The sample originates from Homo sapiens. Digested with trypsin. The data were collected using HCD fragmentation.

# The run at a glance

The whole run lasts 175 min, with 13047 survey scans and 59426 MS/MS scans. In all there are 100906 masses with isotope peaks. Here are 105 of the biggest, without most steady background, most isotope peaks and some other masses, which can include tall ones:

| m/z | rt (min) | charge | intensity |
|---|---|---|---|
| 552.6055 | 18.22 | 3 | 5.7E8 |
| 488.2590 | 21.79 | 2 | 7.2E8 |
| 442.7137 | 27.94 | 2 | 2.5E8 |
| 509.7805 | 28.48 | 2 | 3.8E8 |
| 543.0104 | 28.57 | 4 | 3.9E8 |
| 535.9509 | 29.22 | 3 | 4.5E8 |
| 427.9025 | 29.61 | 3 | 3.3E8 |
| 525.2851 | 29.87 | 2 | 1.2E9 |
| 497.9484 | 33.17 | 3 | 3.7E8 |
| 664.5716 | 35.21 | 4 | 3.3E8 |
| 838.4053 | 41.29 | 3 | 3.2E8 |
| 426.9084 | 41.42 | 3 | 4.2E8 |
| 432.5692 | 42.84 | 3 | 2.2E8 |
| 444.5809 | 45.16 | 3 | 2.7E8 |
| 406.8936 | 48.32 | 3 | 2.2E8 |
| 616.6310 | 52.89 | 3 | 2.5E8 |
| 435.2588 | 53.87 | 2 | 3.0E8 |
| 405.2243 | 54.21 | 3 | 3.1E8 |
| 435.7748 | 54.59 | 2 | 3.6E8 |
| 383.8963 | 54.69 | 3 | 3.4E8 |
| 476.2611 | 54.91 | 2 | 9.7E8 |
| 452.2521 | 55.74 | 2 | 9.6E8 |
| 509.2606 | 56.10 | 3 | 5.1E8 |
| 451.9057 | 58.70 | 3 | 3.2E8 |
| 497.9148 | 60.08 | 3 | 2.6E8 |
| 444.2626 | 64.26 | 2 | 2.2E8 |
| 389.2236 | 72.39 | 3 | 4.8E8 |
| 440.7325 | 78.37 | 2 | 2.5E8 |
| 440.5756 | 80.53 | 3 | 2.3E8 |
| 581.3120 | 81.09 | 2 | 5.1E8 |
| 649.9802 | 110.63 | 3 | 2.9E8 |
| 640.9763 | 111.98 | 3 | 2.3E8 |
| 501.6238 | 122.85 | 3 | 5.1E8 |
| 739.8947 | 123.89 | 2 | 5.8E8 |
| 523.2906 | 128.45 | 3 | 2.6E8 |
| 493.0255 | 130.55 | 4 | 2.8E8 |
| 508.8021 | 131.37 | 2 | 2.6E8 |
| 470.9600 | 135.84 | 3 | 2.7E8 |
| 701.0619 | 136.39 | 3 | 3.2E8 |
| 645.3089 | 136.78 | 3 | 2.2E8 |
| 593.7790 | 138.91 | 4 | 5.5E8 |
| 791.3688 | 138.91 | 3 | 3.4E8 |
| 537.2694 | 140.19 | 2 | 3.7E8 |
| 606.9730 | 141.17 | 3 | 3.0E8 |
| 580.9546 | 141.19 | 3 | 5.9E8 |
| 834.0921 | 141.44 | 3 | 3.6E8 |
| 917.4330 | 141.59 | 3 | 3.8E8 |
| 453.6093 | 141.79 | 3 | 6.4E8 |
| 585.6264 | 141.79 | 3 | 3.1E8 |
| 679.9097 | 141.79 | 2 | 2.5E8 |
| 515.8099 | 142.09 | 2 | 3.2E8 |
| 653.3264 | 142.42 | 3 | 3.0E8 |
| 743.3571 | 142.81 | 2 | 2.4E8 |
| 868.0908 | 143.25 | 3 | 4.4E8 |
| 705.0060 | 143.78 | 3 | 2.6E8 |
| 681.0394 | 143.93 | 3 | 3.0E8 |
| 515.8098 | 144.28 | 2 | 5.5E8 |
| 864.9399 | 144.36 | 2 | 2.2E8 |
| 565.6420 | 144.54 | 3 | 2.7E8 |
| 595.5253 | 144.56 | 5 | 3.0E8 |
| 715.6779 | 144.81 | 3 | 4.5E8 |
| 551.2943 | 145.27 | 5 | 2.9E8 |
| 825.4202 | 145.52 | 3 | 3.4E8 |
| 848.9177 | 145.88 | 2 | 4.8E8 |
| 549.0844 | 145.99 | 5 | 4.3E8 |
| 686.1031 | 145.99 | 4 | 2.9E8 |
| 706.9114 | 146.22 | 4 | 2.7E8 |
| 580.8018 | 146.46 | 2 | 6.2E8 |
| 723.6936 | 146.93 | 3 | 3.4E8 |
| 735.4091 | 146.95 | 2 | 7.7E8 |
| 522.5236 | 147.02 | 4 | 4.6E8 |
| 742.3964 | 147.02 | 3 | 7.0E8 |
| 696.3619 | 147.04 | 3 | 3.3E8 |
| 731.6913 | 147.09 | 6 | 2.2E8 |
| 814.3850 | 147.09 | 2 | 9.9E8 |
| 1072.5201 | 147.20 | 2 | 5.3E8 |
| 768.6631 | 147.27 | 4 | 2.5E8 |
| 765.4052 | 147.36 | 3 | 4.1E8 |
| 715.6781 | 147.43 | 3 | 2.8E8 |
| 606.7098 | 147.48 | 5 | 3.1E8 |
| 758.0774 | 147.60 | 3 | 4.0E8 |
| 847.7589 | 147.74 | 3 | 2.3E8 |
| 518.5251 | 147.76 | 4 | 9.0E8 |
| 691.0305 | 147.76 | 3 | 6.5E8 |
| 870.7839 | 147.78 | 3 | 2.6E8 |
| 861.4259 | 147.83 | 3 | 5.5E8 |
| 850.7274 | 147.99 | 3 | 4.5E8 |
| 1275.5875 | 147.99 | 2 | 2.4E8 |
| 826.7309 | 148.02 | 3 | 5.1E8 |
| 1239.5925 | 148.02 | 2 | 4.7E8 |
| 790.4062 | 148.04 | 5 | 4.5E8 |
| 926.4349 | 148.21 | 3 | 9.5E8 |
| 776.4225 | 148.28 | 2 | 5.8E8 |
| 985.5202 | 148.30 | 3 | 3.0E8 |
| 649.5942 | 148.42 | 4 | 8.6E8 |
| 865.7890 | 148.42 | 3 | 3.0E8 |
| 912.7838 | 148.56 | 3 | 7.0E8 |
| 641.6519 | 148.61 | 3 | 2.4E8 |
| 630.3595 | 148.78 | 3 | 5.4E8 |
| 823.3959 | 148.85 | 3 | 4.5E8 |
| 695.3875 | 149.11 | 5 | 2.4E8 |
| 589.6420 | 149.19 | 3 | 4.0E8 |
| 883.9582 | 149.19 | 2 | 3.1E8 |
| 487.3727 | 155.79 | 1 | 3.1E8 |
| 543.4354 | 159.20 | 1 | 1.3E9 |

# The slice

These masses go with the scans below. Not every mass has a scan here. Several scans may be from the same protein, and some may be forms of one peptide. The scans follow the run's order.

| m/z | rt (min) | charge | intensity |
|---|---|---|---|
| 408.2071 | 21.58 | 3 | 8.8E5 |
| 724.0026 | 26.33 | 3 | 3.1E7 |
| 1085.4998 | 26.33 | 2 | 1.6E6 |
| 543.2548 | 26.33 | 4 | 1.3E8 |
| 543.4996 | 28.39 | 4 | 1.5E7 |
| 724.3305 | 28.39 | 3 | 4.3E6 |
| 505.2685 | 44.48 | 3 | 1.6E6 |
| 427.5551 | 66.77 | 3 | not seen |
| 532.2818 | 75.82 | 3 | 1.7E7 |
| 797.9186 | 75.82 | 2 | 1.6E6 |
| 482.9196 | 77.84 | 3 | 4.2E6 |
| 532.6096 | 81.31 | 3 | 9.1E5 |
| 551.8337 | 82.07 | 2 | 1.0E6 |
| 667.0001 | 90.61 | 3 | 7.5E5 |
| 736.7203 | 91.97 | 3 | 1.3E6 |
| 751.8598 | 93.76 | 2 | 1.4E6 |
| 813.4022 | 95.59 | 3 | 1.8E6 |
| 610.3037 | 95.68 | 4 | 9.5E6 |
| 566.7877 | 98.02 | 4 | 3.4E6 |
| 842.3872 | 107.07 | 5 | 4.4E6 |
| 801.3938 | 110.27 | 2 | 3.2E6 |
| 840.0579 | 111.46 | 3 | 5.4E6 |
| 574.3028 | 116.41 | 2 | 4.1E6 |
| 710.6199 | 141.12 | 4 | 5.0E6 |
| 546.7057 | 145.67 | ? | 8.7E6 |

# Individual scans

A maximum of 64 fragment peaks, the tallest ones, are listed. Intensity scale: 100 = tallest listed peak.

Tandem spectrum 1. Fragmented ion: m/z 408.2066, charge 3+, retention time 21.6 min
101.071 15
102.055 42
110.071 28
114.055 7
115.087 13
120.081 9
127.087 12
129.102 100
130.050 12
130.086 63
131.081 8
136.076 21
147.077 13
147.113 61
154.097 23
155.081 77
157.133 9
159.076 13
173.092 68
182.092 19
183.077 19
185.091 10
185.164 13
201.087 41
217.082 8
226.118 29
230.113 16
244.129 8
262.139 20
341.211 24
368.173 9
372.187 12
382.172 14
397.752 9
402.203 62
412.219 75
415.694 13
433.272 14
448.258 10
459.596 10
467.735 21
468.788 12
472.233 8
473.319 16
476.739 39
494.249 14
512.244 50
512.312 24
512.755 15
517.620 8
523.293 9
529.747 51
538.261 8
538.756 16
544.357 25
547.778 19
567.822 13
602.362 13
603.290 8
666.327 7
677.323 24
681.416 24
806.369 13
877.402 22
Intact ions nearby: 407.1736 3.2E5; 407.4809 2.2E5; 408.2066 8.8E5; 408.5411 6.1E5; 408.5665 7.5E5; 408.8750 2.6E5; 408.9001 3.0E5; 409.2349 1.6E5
Assignment: QAAEYREIDK - 0.99
From: Phosphatidylinositol 3-kinase regulatory subunit alpha (PIK3R1, P27986)
Marked peaks: y1 = 147.113; y2 = 262.139; y6^2 = 412.219; y7^2 = 476.739; y9^2 = 547.778; b9^2 = 538.756; y1-18 = 129.102; y1-17 = 130.086; y2-18 = 244.129; y7-18^2 = 467.735; b2-18 = 182.092; b2-17 = 183.077; b4-18 = 382.172; b7-18^2 = 415.694; b8-18^2 = 472.233; b9-18^2 = 529.747; a1 = 101.071; precursor-18^3 = 402.203; immonium E = 102.055; immonium Y = 136.076

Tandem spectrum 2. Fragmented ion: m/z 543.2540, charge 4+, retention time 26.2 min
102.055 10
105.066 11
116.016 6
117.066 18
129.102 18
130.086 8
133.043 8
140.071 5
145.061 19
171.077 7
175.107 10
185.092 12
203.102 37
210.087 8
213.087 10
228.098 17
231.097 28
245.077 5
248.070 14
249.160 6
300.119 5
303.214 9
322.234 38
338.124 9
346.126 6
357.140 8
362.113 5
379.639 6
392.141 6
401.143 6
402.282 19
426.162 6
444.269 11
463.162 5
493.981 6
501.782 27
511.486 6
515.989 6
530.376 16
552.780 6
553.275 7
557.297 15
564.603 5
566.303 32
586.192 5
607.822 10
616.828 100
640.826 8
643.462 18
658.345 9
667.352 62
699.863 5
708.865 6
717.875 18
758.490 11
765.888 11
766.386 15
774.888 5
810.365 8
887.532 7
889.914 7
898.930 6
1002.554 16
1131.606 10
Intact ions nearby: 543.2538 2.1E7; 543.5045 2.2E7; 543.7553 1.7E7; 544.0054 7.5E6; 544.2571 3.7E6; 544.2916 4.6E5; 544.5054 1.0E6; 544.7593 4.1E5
Assignment: GSTESC[Carbamidomethyl]NTTTEDEDLKVRK - 0.99
From: Isoform 5 of Calcium/calmodulin-dependent protein kinase type II subunit gamma (CAMK2G, Q13555-5)
Marked peaks: y2 = 303.214; y3 = 402.282; y4 = 530.376; y5 = 643.462; y5^2 = 322.234; y6 = 758.490; y7 = 887.532; y7^2 = 444.269; y8 = 1002.554; y8^2 = 501.782; y9 = 1131.606; y9^2 = 566.303; y10^2 = 616.828; y11^2 = 667.352; y12^2 = 717.875; b2 = 145.061; y1-18 = 129.102; y1-17 = 130.086; y9-18^2 = 557.297; y10-18^2 = 607.822; y11-18^2 = 658.345; y12-18^2 = 708.865; y13-18^2 = 765.888; y13-17^2 = 766.386; y15-17^2 = 889.914; b3-18 = 228.098; b4-18 = 357.140; a2 = 117.066; int(TT-28) = 175.107; int(TT-18) = 185.092; int(TT) = 203.102; int(TE-18) = 213.087; int(TE) = 231.097; int(ED) = 245.077; int(SC[Carbamidomethyl]) = 248.070; int(TED) = 346.126; int(SC[Carbamidomethyl]N) = 362.113; int(SC[Carbamidomethyl]NT) = 463.162; immonium E = 102.055; immonium C(cam) = 133.043

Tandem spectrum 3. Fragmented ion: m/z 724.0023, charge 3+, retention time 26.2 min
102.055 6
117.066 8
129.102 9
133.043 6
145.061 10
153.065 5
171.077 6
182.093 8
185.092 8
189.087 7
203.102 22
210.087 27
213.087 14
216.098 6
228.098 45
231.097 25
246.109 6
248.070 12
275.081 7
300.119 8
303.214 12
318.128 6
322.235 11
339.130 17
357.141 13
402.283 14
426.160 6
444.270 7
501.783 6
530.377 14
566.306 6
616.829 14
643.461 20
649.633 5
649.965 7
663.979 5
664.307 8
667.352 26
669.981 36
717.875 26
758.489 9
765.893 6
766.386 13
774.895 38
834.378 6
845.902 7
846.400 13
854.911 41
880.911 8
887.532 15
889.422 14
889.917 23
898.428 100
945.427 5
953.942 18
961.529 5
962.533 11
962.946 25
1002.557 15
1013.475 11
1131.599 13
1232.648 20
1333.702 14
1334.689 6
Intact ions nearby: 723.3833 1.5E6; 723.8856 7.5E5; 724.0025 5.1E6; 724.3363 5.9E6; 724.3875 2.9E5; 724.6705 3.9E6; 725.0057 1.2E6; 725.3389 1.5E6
Same neutral mass as scan 2, at another charge and at about the same time. Recurring here: that scan's y7^2, y8, y8^2, y9, y9^2, y10^2, y11^2 and y12^2.
Assignment: GSTESC[Carbamidomethyl]NTTTEDEDLKVRK - 0.99
From: Isoform 5 of Calcium/calmodulin-dependent protein kinase type II subunit gamma (CAMK2G, Q13555-5)
Marked peaks: y2 = 303.214; y3 = 402.283; y4 = 530.377; y5 = 643.461; y5^2 = 322.235; y6 = 758.489; y7 = 887.532; y7^2 = 444.270; y8 = 1002.557; y8^2 = 501.783; y9 = 1131.599; y9^2 = 566.306; y10 = 1232.648; y10^2 = 616.829; y11 = 1333.702; y11^2 = 667.352; y12^2 = 717.875; y13^2 = 774.895; y14^2 = 854.911; y15^2 = 898.428; y16^2 = 962.946; y17^2 = 1013.475; b2 = 145.061; b3 = 246.109; y1-18 = 129.102; y13-18^2 = 765.893; y13-17^2 = 766.386; y14-18^2 = 845.902; y14-17^2 = 846.400; y15-18^2 = 889.422; y15-17^2 = 889.917; y16-18^2 = 953.942; b3-18 = 228.098; b4-18 = 357.141; a2 = 117.066; int(ST-18) = 171.077; int(TT-18) = 185.092; int(ST) = 189.087; int(TT) = 203.102; int(TE-18) = 213.087; int(NT) = 216.098; int(TE) = 231.097; int(SC[Carbamidomethyl]) = 248.070; int(C[Carbamidomethyl]N) = 275.081; int(STE-18) = 300.119; int(STE) = 318.128; immonium E = 102.055; immonium C(cam) = 133.043

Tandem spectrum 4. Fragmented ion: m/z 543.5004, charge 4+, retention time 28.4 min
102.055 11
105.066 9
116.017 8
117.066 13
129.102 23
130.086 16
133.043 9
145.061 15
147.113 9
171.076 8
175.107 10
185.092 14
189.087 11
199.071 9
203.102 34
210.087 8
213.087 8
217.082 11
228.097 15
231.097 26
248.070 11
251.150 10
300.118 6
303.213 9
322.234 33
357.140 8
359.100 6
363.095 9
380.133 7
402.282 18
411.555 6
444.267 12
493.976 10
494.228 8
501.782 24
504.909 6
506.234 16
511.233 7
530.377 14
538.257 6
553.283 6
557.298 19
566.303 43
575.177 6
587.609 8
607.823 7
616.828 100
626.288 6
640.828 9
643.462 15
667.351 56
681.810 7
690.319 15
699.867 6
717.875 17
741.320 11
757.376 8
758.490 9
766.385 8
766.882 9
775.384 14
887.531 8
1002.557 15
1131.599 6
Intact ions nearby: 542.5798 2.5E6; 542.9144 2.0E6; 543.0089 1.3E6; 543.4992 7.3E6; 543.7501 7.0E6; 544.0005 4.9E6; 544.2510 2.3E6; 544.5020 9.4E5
Relative to scan 2, the neutral mass is about 0.99 Da heavier. The peaks in common include scan 2's y7^2, y8, y8^2, y9, y9^2, y10^2, y11^2 and y12^2.
Assignment: GSTESC[Carbamidomethyl]N[Deamidated]TTTEDEDLKVRK - 0.90 or GSTESC[Carbamidomethyl]NTTTEDEDLKVRK isolated at M+1 - 0.05
From: Isoform 5 of Calcium/calmodulin-dependent protein kinase type II subunit gamma (CAMK2G, Q13555-5)
Marked peaks for the leading candidate: y1 = 147.113; y2 = 303.213; y3 = 402.282; y4 = 530.377; y5 = 643.462; y5^2 = 322.234; y6 = 758.490; y7 = 887.531; y7^2 = 444.267; y8 = 1002.557; y8^2 = 501.782; y9 = 1131.599; y9^2 = 566.303; y10^2 = 616.828; y10^3 = 411.555; y11^2 = 667.351; y12^2 = 717.875; y13^2 = 775.384; b2 = 145.061; y1-18 = 129.102; y1-17 = 130.086; y9-18^2 = 557.298; y10-18^2 = 607.823; y13-18^2 = 766.385; y13-17^2 = 766.882; b3-18 = 228.097; b4-18 = 357.140; a2 = 117.066; int(ST-18) = 171.076; int(TT-28) = 175.107; int(TT-18) = 185.092; int(ST) = 189.087; int(ES-18) = 199.071; int(TT) = 203.102; int(TE-18) = 213.087; int(ES) = 217.082; int(TE) = 231.097; int(SC[Carbamidomethyl]) = 248.070; int(SC[Carbamidomethyl]N[Deamidated]) = 363.095; immonium E = 102.055; immonium C(cam) = 133.043

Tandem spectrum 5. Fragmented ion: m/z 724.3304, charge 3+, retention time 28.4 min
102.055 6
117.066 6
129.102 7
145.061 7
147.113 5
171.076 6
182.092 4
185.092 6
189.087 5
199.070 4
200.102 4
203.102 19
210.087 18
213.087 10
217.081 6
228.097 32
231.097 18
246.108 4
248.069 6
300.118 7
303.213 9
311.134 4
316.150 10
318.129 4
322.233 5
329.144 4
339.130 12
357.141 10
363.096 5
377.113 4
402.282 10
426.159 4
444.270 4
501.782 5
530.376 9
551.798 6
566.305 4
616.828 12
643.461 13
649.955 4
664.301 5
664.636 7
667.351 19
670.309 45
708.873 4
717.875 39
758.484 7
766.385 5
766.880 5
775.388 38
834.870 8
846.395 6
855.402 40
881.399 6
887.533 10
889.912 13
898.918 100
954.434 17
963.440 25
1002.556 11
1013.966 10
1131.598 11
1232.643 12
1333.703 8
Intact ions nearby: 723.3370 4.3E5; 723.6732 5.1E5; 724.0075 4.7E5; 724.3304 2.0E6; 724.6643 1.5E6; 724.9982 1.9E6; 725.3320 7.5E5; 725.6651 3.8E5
Same neutral mass as scan 4, at another charge and at about the same time. Shared peaks include that scan's y8, y8^2, y9, y9^2, y10^2, y11^2, y12^2 and y13^2.
Assignment: GSTESC[Carbamidomethyl]N[Deamidated]TTTEDEDLKVRK - 0.99
From: Isoform 5 of Calcium/calmodulin-dependent protein kinase type II subunit gamma (CAMK2G, Q13555-5)
Marked peaks: y1 = 147.113; y2 = 303.213; y3 = 402.282; y4 = 530.376; y5 = 643.461; y5^2 = 322.233; y6 = 758.484; y7 = 887.533; y7^2 = 444.270; y8 = 1002.556; y8^2 = 501.782; y9 = 1131.598; y9^2 = 566.305; y10 = 1232.643; y10^2 = 616.828; y11 = 1333.703; y11^2 = 667.351; y12^2 = 717.875; y13^2 = 775.388; y14^2 = 855.402; y15^2 = 898.918; y16^2 = 963.440; y17^2 = 1013.966; b2 = 145.061; b3 = 246.108; y1-18 = 129.102; y12-18^2 = 708.873; y13-18^2 = 766.385; y13-17^2 = 766.880; y14-18^2 = 846.395; y15-18^2 = 889.912; y16-18^2 = 954.434; b3-18 = 228.097; b4-18 = 357.141; a2 = 117.066; int(ST-18) = 171.076; int(TT-18) = 185.092; int(ST) = 189.087; int(ES-18) = 199.070; int(TT) = 203.102; int(TE-18) = 213.087; int(ES) = 217.081; int(TE) = 231.097; int(SC[Carbamidomethyl]) = 248.069; int(STE-18) = 300.118; int(STE) = 318.129; int(SC[Carbamidomethyl]N[Deamidated]) = 363.096; int(ESC[Carbamidomethyl]) = 377.113; immonium E = 102.055

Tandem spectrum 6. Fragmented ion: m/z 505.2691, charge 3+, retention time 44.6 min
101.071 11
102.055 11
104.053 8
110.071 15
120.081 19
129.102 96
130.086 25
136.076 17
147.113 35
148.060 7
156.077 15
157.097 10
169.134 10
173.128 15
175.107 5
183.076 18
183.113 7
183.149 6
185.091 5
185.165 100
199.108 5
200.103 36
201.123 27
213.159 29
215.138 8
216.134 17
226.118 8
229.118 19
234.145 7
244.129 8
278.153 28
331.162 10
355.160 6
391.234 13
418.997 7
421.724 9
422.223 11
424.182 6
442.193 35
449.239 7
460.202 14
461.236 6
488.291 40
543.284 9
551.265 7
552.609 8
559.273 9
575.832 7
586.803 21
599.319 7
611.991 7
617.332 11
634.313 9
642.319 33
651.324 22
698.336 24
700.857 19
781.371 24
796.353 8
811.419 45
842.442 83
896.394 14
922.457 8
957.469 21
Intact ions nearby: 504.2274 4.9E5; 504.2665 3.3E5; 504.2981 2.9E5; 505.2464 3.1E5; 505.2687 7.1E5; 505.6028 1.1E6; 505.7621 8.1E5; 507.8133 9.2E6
Assignment: IVESKDPQEPIMK - 0.99
From: Delta-1-pyrroline-5-carboxylate dehydrogenase, mitochondrial (ALDH4A1, P30038)
Marked peaks: y1 = 147.113; y2 = 278.153; y3 = 391.234; y4 = 488.291; y5 = 617.332; y7 = 842.442; y7^2 = 421.724; y8 = 957.469; y9^2 = 543.284; y10^2 = 586.803; y11^2 = 651.324; y12^2 = 700.857; b2 = 213.159; b8^2 = 449.239; y1-18 = 129.102; y1-17 = 130.086; y5-18 = 599.319; y11-18^2 = 642.319; a2 = 185.165; int(VE-28) = 201.123; int(SK) = 216.134; int(PQ) = 226.118; int(VE) = 229.118; int(KD) = 244.129; int(SKD) = 331.162; int(PQE) = 355.160; int(ESKD) = 460.202; immonium Q = 101.071; immonium E = 102.055; immonium M = 104.053

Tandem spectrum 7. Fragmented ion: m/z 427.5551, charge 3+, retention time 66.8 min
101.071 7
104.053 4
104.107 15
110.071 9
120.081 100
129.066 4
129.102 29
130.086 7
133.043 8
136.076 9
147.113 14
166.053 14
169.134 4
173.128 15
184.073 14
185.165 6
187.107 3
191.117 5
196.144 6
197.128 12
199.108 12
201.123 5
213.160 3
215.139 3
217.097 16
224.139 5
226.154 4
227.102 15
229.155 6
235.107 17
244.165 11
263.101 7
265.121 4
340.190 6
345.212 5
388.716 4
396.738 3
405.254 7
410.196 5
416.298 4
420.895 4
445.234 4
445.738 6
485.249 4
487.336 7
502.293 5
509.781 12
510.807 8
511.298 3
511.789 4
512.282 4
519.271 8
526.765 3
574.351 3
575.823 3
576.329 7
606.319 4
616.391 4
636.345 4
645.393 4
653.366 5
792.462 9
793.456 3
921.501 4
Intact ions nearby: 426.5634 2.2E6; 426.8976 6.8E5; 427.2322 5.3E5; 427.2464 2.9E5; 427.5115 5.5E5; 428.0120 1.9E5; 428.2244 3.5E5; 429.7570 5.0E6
Assignment: FDPEFTAKTPK - 0.99
From: Ribosomal protein S6 kinase alpha-3 (RPS6KA3, P51812) (or a close relative)
Marked peaks: y1 = 147.113; y2 = 244.165; y3 = 345.212; y6 = 645.393; y7 = 792.462; y7^2 = 396.738; y8 = 921.501; y9^2 = 509.781; y9^3 = 340.190; b2 = 263.101; y1-18 = 129.102; y1-17 = 130.086; y2-18 = 226.154; a2 = 235.107; immonium F = 120.081

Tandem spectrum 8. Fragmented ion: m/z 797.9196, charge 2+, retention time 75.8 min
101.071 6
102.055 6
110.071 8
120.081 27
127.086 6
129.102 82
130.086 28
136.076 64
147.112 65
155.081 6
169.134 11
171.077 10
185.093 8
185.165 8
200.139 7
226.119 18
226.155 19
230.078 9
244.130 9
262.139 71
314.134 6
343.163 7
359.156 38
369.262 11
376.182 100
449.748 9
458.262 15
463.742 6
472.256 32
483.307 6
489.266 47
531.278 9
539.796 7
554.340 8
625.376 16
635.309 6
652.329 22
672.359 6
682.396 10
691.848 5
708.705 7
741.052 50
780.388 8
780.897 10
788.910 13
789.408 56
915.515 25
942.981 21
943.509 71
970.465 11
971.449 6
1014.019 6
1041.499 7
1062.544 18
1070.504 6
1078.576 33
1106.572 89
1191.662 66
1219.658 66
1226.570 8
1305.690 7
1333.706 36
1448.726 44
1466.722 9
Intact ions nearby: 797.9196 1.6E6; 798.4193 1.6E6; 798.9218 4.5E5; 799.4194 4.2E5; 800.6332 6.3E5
Assignment: VLRNAAGNFYINDK - 0.99
From: Delta-1-pyrroline-5-carboxylate dehydrogenase, mitochondrial (ALDH4A1, P30038)
Marked peaks: y1 = 147.112; y2 = 262.139; y3 = 376.182; y4 = 489.266; y5 = 652.329; y8 = 970.465; y9 = 1041.499; y11 = 1226.570; y12^2 = 691.848; b3 = 369.262; b4 = 483.307; b5 = 554.340; b6 = 625.376; b7 = 682.396; b9 = 943.509; b9^2 = 472.256; b10 = 1106.572; b11 = 1219.658; b12 = 1333.706; b13 = 1448.726; y1-18 = 129.102; y1-17 = 130.086; y2-18 = 244.130; y3-17 = 359.156; y5-17 = 635.309; b9-17^2 = 463.742; a2 = 185.165; a9 = 915.515; a10 = 1078.576; a11 = 1191.662; precursor-18^2 = 788.910; precursor-17^2 = 789.408; int(ND) = 230.078; int(IND) = 343.163; immonium F = 120.081; immonium Y = 136.076

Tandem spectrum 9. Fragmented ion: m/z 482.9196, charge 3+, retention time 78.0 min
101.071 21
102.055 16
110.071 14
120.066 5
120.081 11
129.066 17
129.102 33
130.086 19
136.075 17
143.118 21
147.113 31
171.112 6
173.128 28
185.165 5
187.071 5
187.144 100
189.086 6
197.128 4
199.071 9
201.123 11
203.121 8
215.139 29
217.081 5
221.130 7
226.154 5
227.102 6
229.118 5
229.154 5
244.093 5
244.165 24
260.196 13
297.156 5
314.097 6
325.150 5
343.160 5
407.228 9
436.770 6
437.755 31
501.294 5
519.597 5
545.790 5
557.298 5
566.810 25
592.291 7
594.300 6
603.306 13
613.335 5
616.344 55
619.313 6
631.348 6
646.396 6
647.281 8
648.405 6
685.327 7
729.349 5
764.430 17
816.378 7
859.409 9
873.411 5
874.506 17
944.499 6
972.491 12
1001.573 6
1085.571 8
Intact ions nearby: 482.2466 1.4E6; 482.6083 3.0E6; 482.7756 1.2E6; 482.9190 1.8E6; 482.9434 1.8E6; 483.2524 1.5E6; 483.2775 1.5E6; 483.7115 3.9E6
Assignment: AGIDTDPELKYPK - 0.99
From: Cytoplasmic polyadenylation element-binding protein 4 (CPEB4, Q17RY0) (or a close relative)
Marked peaks: y1 = 147.113; y2 = 244.165; y3 = 407.228; y5 = 648.405; y7 = 874.506; y7^2 = 437.755; y9^2 = 545.790; y10^2 = 603.306; b2 = 129.066; y1-18 = 129.102; y1-17 = 130.086; y2-18 = 226.154; y10-18^2 = 594.300; a2 = 101.071; int(PELKY) = 631.348; immonium E = 102.055; immonium Y = 136.075

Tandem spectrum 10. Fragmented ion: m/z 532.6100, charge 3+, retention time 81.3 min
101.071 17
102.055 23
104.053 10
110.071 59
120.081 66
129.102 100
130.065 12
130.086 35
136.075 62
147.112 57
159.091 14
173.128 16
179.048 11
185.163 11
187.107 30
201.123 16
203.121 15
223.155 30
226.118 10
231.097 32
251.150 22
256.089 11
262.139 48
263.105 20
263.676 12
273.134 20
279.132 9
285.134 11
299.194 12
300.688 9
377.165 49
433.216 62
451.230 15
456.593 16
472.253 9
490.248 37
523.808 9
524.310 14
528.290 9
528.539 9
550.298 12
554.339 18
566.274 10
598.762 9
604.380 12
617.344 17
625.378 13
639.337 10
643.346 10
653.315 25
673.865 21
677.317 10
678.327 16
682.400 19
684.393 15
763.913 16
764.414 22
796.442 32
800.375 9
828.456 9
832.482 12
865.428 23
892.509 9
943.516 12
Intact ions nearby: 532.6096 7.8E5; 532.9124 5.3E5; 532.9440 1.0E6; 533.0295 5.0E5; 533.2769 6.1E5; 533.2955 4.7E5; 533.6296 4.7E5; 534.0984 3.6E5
Relative to scan 8, this peptide measures about 0.98 Da heavier. Recurring here: that scan's b5, b6, b7, b9, b9^2, y1 and y2. Moved by the same mass: that scan's y3 to 377.165, y4 to 490.248, y5 to 653.315.
Assignment: VLRNAAGNFYIN[Deamidated]DK - 0.99
From: Delta-1-pyrroline-5-carboxylate dehydrogenase, mitochondrial (ALDH4A1, P30038)
Marked peaks: y1 = 147.112; y2 = 262.139; y3 = 377.165; y4 = 490.248; y5 = 653.315; y6 = 800.375; b5 = 554.339; b6 = 625.378; b7 = 682.400; b8 = 796.442; b9 = 943.516; b9^2 = 472.253; y1-18 = 129.102; y1-17 = 130.086; a2 = 185.163; immonium F = 120.081; immonium Y = 136.075

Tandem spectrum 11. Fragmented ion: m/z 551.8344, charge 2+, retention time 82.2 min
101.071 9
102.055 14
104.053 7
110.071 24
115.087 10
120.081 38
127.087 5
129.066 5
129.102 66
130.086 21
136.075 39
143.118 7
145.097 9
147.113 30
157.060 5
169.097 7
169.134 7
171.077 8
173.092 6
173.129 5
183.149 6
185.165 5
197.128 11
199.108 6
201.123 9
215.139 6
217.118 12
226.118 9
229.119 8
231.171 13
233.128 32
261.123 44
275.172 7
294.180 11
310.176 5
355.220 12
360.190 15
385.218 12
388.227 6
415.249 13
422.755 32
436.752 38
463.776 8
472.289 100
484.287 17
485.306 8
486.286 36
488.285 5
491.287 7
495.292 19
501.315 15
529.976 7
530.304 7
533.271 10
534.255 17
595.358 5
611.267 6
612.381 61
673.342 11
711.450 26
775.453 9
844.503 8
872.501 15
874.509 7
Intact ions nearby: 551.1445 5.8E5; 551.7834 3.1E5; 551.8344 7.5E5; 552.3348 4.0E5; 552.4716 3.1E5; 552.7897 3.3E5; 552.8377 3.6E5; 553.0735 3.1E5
Assignment: RVEVKPYVL - 0.99
From: Cytoplasmic polyadenylation element-binding protein 4 (CPEB4, Q17RY0) (or a close relative)
Marked peaks: y2 = 231.171; y4 = 491.287; b3 = 385.218; b4 = 484.287; b5 = 612.381; b6^2 = 355.220; b7 = 872.501; b7^2 = 436.752; b8^2 = 486.286; y7-18^2 = 415.249; b5-17 = 595.358; a7 = 844.503; int(PYV) = 360.190; int(VKPY) = 488.285; immonium E = 102.055; immonium Y = 136.075

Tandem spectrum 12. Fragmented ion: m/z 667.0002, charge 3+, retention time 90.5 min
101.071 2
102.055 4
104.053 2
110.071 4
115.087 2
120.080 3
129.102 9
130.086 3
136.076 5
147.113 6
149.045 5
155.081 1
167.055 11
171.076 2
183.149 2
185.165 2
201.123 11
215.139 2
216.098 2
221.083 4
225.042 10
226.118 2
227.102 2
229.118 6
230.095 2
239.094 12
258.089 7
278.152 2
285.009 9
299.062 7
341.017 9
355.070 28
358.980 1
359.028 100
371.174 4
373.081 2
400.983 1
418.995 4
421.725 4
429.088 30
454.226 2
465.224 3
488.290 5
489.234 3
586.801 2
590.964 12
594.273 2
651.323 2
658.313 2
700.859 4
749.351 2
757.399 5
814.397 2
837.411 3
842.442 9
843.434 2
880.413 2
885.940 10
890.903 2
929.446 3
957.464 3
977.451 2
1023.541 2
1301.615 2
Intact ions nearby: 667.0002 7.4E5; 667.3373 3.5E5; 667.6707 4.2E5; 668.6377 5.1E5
Relative to scan 6, this peptide measures about 485.19 Da heavier. Shared peaks include scan 6's y2, y4, y7, y7^2, y8, y10^2, y11^2 and y12^2.
Assignment: VEPC[Carbamidomethyl]IVESKDPQEPIMK - 0.99
From: Delta-1-pyrroline-5-carboxylate dehydrogenase, mitochondrial (ALDH4A1, P30038)
Marked peaks: y1 = 147.113; y2 = 278.152; y4 = 488.290; y7 = 842.442; y7^2 = 421.725; y8 = 957.464; y10^2 = 586.801; y11^2 = 651.323; y12^2 = 700.859; y13^2 = 757.399; y14^2 = 837.411; y15^2 = 885.940; y15^3 = 590.964; b2 = 229.118; y1-18 = 129.102; y1-17 = 130.086; a2 = 201.123; immonium Q = 101.071; immonium E = 102.055; immonium M = 104.053

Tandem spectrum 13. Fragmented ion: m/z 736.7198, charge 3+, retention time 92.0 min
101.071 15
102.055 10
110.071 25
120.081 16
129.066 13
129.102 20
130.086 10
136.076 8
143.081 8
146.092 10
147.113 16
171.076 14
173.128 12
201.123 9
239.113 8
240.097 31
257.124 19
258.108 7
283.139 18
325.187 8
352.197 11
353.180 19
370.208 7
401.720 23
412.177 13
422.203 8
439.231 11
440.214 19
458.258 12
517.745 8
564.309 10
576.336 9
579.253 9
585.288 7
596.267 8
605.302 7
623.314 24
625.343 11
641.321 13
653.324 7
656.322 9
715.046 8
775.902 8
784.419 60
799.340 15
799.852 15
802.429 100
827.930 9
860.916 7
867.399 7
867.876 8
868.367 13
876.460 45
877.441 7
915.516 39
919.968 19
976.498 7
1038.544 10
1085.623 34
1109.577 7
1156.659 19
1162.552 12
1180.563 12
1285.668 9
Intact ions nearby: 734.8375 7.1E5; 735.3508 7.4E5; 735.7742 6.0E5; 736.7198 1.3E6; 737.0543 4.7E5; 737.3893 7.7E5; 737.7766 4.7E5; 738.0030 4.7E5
Assignment: QQLSPSPGQEAGILPETEKAK - 0.99
From: Cytoplasmic polyadenylation element-binding protein 4 (CPEB4, Q17RY0)
Marked peaks: y1 = 147.113; y5 = 576.336; y7 = 802.429; y7^2 = 401.720; y8 = 915.516; y8^2 = 458.258; y10 = 1085.623; y11 = 1156.659; y15^2 = 784.419; y16^2 = 827.930; y17^2 = 876.460; y18^2 = 919.968; b2 = 257.124; b3 = 370.208; b6 = 641.321; b12 = 1180.563; y1-18 = 129.102; y1-17 = 130.086; y2-17 = 201.123; y15-17^2 = 775.902; b2-18 = 239.113; b2-17 = 240.097; b3-18 = 352.197; b3-17 = 353.180; b4-18 = 439.231; b4-17 = 440.214; b6-18 = 623.314; b12-18 = 1162.552; a1 = 101.071; int(AG) = 129.066; int(QE) = 258.108; int(PGQ) = 283.139; int(PETEK) = 585.288; int(PSPGQE) = 596.267; int(PETEKA) = 656.322; immonium E = 102.055

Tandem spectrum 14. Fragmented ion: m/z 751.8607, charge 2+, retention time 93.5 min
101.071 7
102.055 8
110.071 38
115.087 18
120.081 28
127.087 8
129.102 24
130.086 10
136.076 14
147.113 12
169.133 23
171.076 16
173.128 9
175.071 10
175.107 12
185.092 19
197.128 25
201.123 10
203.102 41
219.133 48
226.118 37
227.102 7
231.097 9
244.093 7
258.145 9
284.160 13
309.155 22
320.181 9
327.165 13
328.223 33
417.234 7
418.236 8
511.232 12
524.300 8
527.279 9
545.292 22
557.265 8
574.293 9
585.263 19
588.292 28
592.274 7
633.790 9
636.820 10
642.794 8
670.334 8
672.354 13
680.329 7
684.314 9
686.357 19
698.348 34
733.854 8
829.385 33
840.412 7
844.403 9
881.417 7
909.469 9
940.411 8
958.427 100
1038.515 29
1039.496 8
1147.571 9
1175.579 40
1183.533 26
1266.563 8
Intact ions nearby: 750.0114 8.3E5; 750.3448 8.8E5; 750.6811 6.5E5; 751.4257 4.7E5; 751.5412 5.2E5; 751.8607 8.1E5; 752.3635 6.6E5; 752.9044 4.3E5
Assignment: SSSSVHLMEPQTTV - 0.99
From: Isoform 5 of Calcium/calmodulin-dependent protein kinase type II subunit gamma (CAMK2G, Q13555-5)
Marked peaks: y2 = 219.133; y3 = 320.181; y5 = 545.292; b2 = 175.071; b6 = 585.263; b7 = 698.348; b8 = 829.385; b9 = 958.427; b11 = 1183.533; b11^2 = 592.274; b12^2 = 642.794; y2-18 = 201.123; y5-18 = 527.279; b3-18 = 244.093; b7-18 = 680.329; b9-18 = 940.411; b12-18^2 = 633.790; b13-18^2 = 684.314; a6 = 557.265; int(PQT-18) = 309.155; int(PQT) = 327.165; int(HLME) = 511.232; immonium Q = 101.071; immonium E = 102.055; immonium H = 110.071

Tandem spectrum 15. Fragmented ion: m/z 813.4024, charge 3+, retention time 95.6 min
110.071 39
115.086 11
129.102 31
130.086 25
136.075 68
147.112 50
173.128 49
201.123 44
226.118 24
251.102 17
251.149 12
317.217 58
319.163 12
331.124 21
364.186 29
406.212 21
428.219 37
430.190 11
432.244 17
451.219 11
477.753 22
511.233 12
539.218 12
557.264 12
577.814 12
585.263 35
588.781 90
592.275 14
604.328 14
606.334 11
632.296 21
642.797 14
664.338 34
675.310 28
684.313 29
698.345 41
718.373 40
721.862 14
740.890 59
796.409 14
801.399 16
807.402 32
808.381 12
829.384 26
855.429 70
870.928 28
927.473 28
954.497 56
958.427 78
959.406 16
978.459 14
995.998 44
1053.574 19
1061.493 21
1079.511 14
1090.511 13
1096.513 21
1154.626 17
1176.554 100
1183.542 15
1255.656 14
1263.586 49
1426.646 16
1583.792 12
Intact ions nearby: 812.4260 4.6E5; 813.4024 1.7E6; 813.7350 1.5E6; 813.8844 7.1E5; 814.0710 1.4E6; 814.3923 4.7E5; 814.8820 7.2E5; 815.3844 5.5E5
Against scan 14, this peptide measures about 935.48 Da heavier. Shared peaks include scan 14's b6, b7, b8, b9, b11, b11^2 and b12^2. Moved by the same mass: that scan's y3 to 1255.656 (y12 here).
Assignment: SSSSVHLMEPQTTVVHNATDGIK - 0.99
From: Isoform 5 of Calcium/calmodulin-dependent protein kinase type II subunit gamma (CAMK2G, Q13555-5)
Marked peaks: y1 = 147.112; y3 = 317.217; y4 = 432.244; y6 = 604.328; y7 = 718.373; y8 = 855.429; y8^2 = 428.219; y9 = 954.497; y9^2 = 477.753; y10 = 1053.574; y11^2 = 577.814; y12 = 1255.656; y14^2 = 740.890; y16^2 = 870.928; y17^2 = 927.473; y18^2 = 995.998; b6 = 585.263; b7 = 698.345; b8 = 829.384; b9 = 958.427; b11 = 1183.542; b11^2 = 592.275; b12^2 = 642.797; b20^2 = 1061.493; y1-18 = 129.102; y1-17 = 130.086; y15-18^2 = 796.409; b4-18 = 331.124; b5-18 = 430.190; b13-18^2 = 684.313; a6 = 557.264; precursor-18^3 = 807.402; int(TV-28) = 173.128; int(TV) = 201.123; int(PQ) = 226.118; int(HL) = 251.149; int(HLME) = 511.233; immonium H = 110.071

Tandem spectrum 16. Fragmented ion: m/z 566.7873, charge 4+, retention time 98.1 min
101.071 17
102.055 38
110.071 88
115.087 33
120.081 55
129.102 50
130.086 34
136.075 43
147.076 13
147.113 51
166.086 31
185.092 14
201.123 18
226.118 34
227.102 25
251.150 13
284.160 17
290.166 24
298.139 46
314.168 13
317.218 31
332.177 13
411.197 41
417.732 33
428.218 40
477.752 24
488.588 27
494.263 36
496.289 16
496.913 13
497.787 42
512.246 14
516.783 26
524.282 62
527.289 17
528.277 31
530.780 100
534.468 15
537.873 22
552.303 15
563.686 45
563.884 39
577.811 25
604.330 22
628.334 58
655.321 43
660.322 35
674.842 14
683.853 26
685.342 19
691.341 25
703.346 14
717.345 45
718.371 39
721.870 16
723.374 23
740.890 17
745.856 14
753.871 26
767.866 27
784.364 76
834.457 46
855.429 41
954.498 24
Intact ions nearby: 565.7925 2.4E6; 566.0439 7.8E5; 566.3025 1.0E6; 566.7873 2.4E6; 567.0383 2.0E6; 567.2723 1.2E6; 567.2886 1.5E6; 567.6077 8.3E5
Compared with scan 15, the neutral mass is about 174.07 Da lighter. Shared peaks include that scan's y6, y7, y8, y8^2, y9, y9^2, y11^2 and y14^2. Moved by the same mass: scan 15's b6 to 411.197 (b4 here), b7 to 524.282 (b5 here), b8 to 655.321 (b6 here), b9 to 784.364 (b7 here).
Assignment: SSVHLMEPQTTVVHNATDGIK - 0.99
From: Isoform 5 of Calcium/calmodulin-dependent protein kinase type II subunit gamma (CAMK2G, Q13555-5)
Marked peaks: y1 = 147.113; y3 = 317.218; y6 = 604.330; y7 = 718.371; y8 = 855.429; y8^2 = 428.218; y9 = 954.498; y9^2 = 477.752; y10^2 = 527.289; y11^2 = 577.811; y12^2 = 628.334; y14^2 = 740.890; y14^3 = 494.263; b4 = 411.197; b5 = 524.282; b6 = 655.321; b7 = 784.364; y1-18 = 129.102; y1-17 = 130.086; y13-17^2 = 683.853; a2 = 147.076; a5 = 496.289; immonium Q = 101.071; immonium E = 102.055; immonium H = 110.071

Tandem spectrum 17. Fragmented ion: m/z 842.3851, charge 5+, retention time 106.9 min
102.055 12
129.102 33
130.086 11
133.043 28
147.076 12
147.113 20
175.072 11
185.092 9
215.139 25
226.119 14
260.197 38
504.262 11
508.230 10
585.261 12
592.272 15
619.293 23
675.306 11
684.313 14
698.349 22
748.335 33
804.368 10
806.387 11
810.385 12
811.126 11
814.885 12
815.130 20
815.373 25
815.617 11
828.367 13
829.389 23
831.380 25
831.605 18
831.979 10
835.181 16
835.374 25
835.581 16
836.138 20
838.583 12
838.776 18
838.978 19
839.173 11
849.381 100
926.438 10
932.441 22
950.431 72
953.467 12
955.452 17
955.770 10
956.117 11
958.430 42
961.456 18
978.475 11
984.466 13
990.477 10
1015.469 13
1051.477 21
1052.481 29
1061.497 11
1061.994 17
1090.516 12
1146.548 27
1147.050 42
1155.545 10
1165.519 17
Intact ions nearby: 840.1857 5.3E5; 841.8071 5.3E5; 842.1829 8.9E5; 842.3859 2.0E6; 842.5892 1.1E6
Assignment: SSSSVHLMEPQTTVVHNATDGIKGSTESC[Carbamidomethyl]NTTTEDEDLK isolated at M+2 - 0.80
From: Isoform 5 of Calcium/calmodulin-dependent protein kinase type II subunit gamma (CAMK2G, Q13555-5), if the peptide is right
Marked peaks: y1 = 147.113; y2 = 260.197; y4 = 504.262; y5 = 619.293; y6 = 748.335; y7 = 849.381; y8 = 950.431; y9 = 1051.477; y10 = 1165.519; b2 = 175.072; b6 = 585.261; b7 = 698.349; b8 = 829.389; b9 = 958.430; b11^2 = 592.272; b18^2 = 953.467; b20^2 = 1061.497; b22^2 = 1146.548; b30^3 = 1052.481; y1-18 = 129.102; y1-17 = 130.086; b13-18^2 = 684.313; a2 = 147.076; precursor-17^5 = 838.583; int(PQ) = 226.119; immonium E = 102.055; immonium C(cam) = 133.043; b20^2 M+1 = 1061.994; b22^2 M+1 = 1147.050

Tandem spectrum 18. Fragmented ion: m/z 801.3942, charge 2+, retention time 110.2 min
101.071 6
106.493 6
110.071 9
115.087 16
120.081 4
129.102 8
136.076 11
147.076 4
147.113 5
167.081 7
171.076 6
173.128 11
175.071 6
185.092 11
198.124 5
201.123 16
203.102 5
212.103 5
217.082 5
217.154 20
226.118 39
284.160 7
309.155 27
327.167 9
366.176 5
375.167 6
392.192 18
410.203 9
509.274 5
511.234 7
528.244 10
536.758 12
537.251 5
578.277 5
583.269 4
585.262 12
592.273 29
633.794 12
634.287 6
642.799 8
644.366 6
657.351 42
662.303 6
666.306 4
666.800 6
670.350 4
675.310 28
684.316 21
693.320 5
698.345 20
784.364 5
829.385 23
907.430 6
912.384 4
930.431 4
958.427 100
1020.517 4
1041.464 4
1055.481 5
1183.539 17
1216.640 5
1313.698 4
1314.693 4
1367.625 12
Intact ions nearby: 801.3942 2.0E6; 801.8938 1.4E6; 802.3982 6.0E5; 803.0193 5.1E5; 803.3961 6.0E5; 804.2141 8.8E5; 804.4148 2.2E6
Compared with scan 14, this peptide measures about 99.07 Da heavier. Recurring here: that scan's b2, b6, b7, b8, b9, b11, b11^2 and b12^2. Moved by the same mass: that scan's y5 to 644.366 (y6 here).
Assignment: SSSSVHLMEPQTTVV - 0.99
From: Isoform 5 of Calcium/calmodulin-dependent protein kinase type II subunit gamma (CAMK2G, Q13555-5)
Marked peaks: y2 = 217.154; y6 = 644.366; b2 = 175.071; b6 = 585.262; b7 = 698.345; b8 = 829.385; b9 = 958.427; b10 = 1055.481; b10^2 = 528.244; b11 = 1183.539; b11^2 = 592.273; b12^2 = 642.799; b13^2 = 693.320; b11-18^2 = 583.269; b12-18^2 = 633.794; b12-17^2 = 634.287; b13-18 = 1367.625; b13-18^2 = 684.316; a2 = 147.076; a7 = 670.350; a9 = 930.431; int(TV-28) = 173.128; int(TT-18) = 185.092; int(PQ-28) = 198.124; int(TV) = 201.123; int(TT) = 203.102; int(PQ) = 226.118; int(PQT-18) = 309.155; int(PQT) = 327.167; int(HLME) = 511.234; immonium Q = 101.071; immonium H = 110.071

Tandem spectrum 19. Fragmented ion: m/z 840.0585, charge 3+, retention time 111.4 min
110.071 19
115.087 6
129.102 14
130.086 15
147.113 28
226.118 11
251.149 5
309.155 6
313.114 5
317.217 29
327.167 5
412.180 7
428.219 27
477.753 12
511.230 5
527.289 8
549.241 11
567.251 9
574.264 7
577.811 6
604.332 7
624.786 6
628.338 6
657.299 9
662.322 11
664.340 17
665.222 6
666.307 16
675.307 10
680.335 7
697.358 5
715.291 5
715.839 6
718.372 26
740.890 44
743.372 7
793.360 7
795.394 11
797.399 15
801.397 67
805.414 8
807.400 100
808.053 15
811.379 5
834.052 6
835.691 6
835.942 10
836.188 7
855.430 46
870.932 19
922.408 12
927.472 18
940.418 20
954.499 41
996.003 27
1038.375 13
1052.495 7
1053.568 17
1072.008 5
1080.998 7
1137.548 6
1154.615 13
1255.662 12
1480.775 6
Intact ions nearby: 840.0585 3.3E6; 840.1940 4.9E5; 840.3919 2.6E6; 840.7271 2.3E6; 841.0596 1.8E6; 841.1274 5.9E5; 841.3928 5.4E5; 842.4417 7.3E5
Assignment: SS[Phospho]SSVHLMEPQTTVVHNATDGIK - 0.30 or SSS[Phospho]SVHLMEPQTTVVHNATDGIK - 0.25 or SSSS[Phospho]VHLMEPQTTVVHNATDGIK - 0.25 or S[Phospho]SSSVHLMEPQTTVVHNATDGIK - 0.15
From: Isoform 5 of Calcium/calmodulin-dependent protein kinase type II subunit gamma (CAMK2G, Q13555-5)
Marked peaks for the leading candidate: y1 = 147.113; y3 = 317.217; y6 = 604.332; y7 = 718.372; y8 = 855.430; y8^2 = 428.219; y9 = 954.499; y9^2 = 477.753; y10 = 1053.568; y10^2 = 527.289; y11 = 1154.615; y11^2 = 577.811; y12 = 1255.662; y12^2 = 628.338; y14 = 1480.775; y14^2 = 740.890; y15^2 = 805.414; y16^2 = 870.932; y17^2 = 927.472; y18^2 = 996.003; b6 = 665.222; y1-18 = 129.102; y1-17 = 130.086; b6-98 = 567.251; b7-98 = 680.335; b8-98 = 811.379; b9-98 = 940.418; b20-98^2 = 1052.495; b21-98^2 = 1080.998; b22-98^2 = 1137.548; precursor-98^3 = 807.400; precursor-18^3 = 834.052; int(PQ) = 226.118; int(HL) = 251.149; int(PQT-18) = 309.155; int(PQT) = 327.167; int(HLME) = 511.230; immonium H = 110.071

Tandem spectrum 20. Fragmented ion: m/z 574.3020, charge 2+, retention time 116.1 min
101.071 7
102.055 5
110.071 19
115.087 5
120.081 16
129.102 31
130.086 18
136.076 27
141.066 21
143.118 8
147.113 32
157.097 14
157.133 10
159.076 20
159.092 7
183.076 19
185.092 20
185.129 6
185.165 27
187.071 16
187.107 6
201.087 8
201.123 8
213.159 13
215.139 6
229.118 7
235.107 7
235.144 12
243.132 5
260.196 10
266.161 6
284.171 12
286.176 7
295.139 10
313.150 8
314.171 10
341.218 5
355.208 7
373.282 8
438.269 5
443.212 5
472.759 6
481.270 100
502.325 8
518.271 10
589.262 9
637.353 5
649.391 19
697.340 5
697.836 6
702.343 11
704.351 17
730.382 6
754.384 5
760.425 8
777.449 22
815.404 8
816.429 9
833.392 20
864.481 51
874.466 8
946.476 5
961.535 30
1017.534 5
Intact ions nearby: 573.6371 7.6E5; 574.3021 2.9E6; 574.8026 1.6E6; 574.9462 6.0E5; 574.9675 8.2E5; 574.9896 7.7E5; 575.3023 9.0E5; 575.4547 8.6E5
Assignment: ADPSQFELLK - 0.99
From: Ribosomal protein S6 kinase alpha-3 (RPS6KA3, P51812) (or a close relative)
Marked peaks: y1 = 147.113; y2 = 260.196; y3 = 373.282; y4 = 502.325; y5 = 649.391; y6 = 777.449; y7 = 864.481; y8 = 961.535; y8^2 = 481.270; b2 = 187.071; y1-18 = 129.102; y1-17 = 130.086; y6-17 = 760.425; y8-17^2 = 472.759; a2 = 159.076; int(PS-28) = 157.097; int(PS) = 185.092; int(EL-28) = 215.139; int(EL) = 243.132; int(PSQ-18) = 295.139; int(PSQ) = 313.150; int(PSQFE) = 589.262; int(PSQFEL) = 702.343; immonium Q = 101.071; immonium E = 102.055; immonium F = 120.081

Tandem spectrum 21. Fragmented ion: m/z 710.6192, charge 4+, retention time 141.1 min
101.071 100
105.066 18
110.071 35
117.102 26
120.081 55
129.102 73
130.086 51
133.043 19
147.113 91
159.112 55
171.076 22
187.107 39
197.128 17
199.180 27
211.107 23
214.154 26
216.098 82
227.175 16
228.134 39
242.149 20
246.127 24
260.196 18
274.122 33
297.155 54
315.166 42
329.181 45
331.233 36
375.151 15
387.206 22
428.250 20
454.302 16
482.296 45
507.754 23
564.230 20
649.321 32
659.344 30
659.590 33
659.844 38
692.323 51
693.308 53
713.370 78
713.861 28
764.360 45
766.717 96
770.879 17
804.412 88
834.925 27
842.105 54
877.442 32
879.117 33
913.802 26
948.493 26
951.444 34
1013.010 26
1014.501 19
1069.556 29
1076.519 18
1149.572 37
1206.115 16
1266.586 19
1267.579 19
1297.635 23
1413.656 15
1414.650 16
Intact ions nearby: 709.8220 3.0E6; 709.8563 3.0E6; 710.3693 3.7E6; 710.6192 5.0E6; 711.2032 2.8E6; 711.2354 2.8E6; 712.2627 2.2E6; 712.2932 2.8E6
Assignment: VSQLLC[Carbamidomethyl]LENIKDKPWHIC[Carbamidomethyl]ASDAIK isolated at M+1 - 0.99
From: ADP-ribosylation factor-like protein 6 (ARL6, Q9H0F7)
Marked peaks: y1 = 147.113; y2 = 260.196; y3 = 331.233; y7 = 764.360; y8 = 877.442; y9 = 1014.501; y9^2 = 507.754; y11 = 1297.635; y11^2 = 649.321; y12^2 = 713.370; y13^2 = 770.879; y14^2 = 834.925; y16^2 = 948.493; y17^2 = 1013.010; y18^2 = 1069.556; y19^2 = 1149.572; y19^3 = 766.717; y20^2 = 1206.115; y20^3 = 804.412; y21^3 = 842.105; y23^3 = 913.802; b2 = 187.107; b3 = 315.166; b4 = 428.250; y1-18 = 129.102; y1-17 = 130.086; b3-18 = 297.155; a2 = 159.112; int(LL-28) = 199.180; int(QL-28) = 214.154; int(SQ) = 216.098; int(LL) = 227.175; int(NI) = 228.134; int(QL) = 242.149; int(LC[Carbamidomethyl]-28) = 246.127; int(LC[Carbamidomethyl]) = 274.122; int(SQL) = 329.181; int(LLC[Carbamidomethyl]) = 387.206; immonium Q = 101.071; immonium H = 110.071; immonium C(cam) = 133.043

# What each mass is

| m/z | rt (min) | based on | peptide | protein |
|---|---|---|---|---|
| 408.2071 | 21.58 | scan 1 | QAAEYREIDK | PIK3R1 |
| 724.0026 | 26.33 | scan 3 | GSTESC[Carbamidomethyl]NTTTEDEDLKVRK | CAMK2G |
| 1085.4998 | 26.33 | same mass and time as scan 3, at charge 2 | GSTESC[Carbamidomethyl]NTTTEDEDLKVRK | CAMK2G |
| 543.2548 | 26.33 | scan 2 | GSTESC[Carbamidomethyl]NTTTEDEDLKVRK | CAMK2G |
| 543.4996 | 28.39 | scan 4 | GSTESC[Carbamidomethyl]N[Deamidated]TTTEDEDLKVRK | CAMK2G |
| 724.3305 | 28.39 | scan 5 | GSTESC[Carbamidomethyl]N[Deamidated]TTTEDEDLKVRK | CAMK2G |
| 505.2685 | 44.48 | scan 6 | IVESKDPQEPIMK | ALDH4A1 |
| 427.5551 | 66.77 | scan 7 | FDPEFTAKTPK | RPS6KA3 (or a close relative) |
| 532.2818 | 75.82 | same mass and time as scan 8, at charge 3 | VLRNAAGNFYINDK | ALDH4A1 |
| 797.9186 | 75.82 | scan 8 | VLRNAAGNFYINDK | ALDH4A1 |
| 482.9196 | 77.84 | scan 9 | AGIDTDPELKYPK | CPEB4 (or a close relative) |
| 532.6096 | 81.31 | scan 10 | VLRNAAGNFYIN[Deamidated]DK | ALDH4A1 |
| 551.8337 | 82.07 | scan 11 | RVEVKPYVL | CPEB4 (or a close relative) |
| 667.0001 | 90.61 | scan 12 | VEPC[Carbamidomethyl]IVESKDPQEPIMK | ALDH4A1 |
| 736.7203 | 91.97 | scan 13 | QQLSPSPGQEAGILPETEKAK | CPEB4 |
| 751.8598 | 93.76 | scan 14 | SSSSVHLMEPQTTV | CAMK2G |
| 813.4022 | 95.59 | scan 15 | SSSSVHLMEPQTTVVHNATDGIK | CAMK2G |
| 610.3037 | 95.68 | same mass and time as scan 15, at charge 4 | SSSSVHLMEPQTTVVHNATDGIK | CAMK2G |
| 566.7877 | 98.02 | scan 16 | SSVHLMEPQTTVVHNATDGIK | CAMK2G |
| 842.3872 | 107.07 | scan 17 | SSSSVHLMEPQTTVVHNATDGIKGSTESC[Carbamidomethyl]NTTTEDEDLK isolated at M+2 (uncertain) | CAMK2G, if the peptide is right |
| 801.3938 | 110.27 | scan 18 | SSSSVHLMEPQTTVV | CAMK2G |
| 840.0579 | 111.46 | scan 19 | SS[Phospho]SSVHLMEPQTTVVHNATDGIK (site uncertain) | CAMK2G |
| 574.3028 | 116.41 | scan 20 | ADPSQFELLK | RPS6KA3 (or a close relative) |
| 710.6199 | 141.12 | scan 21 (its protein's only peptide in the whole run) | VSQLLC[Carbamidomethyl]LENIKDKPWHIC[Carbamidomethyl]ASDAIK isolated at M+1 | ARL6 (rests on one peptide) |
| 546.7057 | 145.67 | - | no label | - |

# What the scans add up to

- Scans 2, 3, 4, 5, 14, 15, 16, 18 and 19: 5 peptides of Isoform 5 of Calcium/calmodulin-dependent protein kinase type II subunit gamma (CAMK2G, Q13555-5). These scans cover residues 355-396 of its 527 residues. Scan 17 may belong here too.
- Scans 6, 8, 10 and 12: 3 peptides of Delta-1-pyrroline-5-carboxylate dehydrogenase, mitochondrial (ALDH4A1, P30038). These scans cover residues 429-445 and 496-509 of its 563 residues.
- Scans 7 and 20: 2 peptides of Ribosomal protein S6 kinase alpha-3 (RPS6KA3, P51812). These scans cover residues 63-72 and 357-367 of its 740 residues. Each could also come from a close relative.
- Scans 9, 11 and 13: 3 peptides of Cytoplasmic polyadenylation element-binding protein 4 (CPEB4, Q17RY0). These scans cover residues 94-114, 610-622 and 654-662 of its 729 residues. 2 of the peptides could also come from a close relative.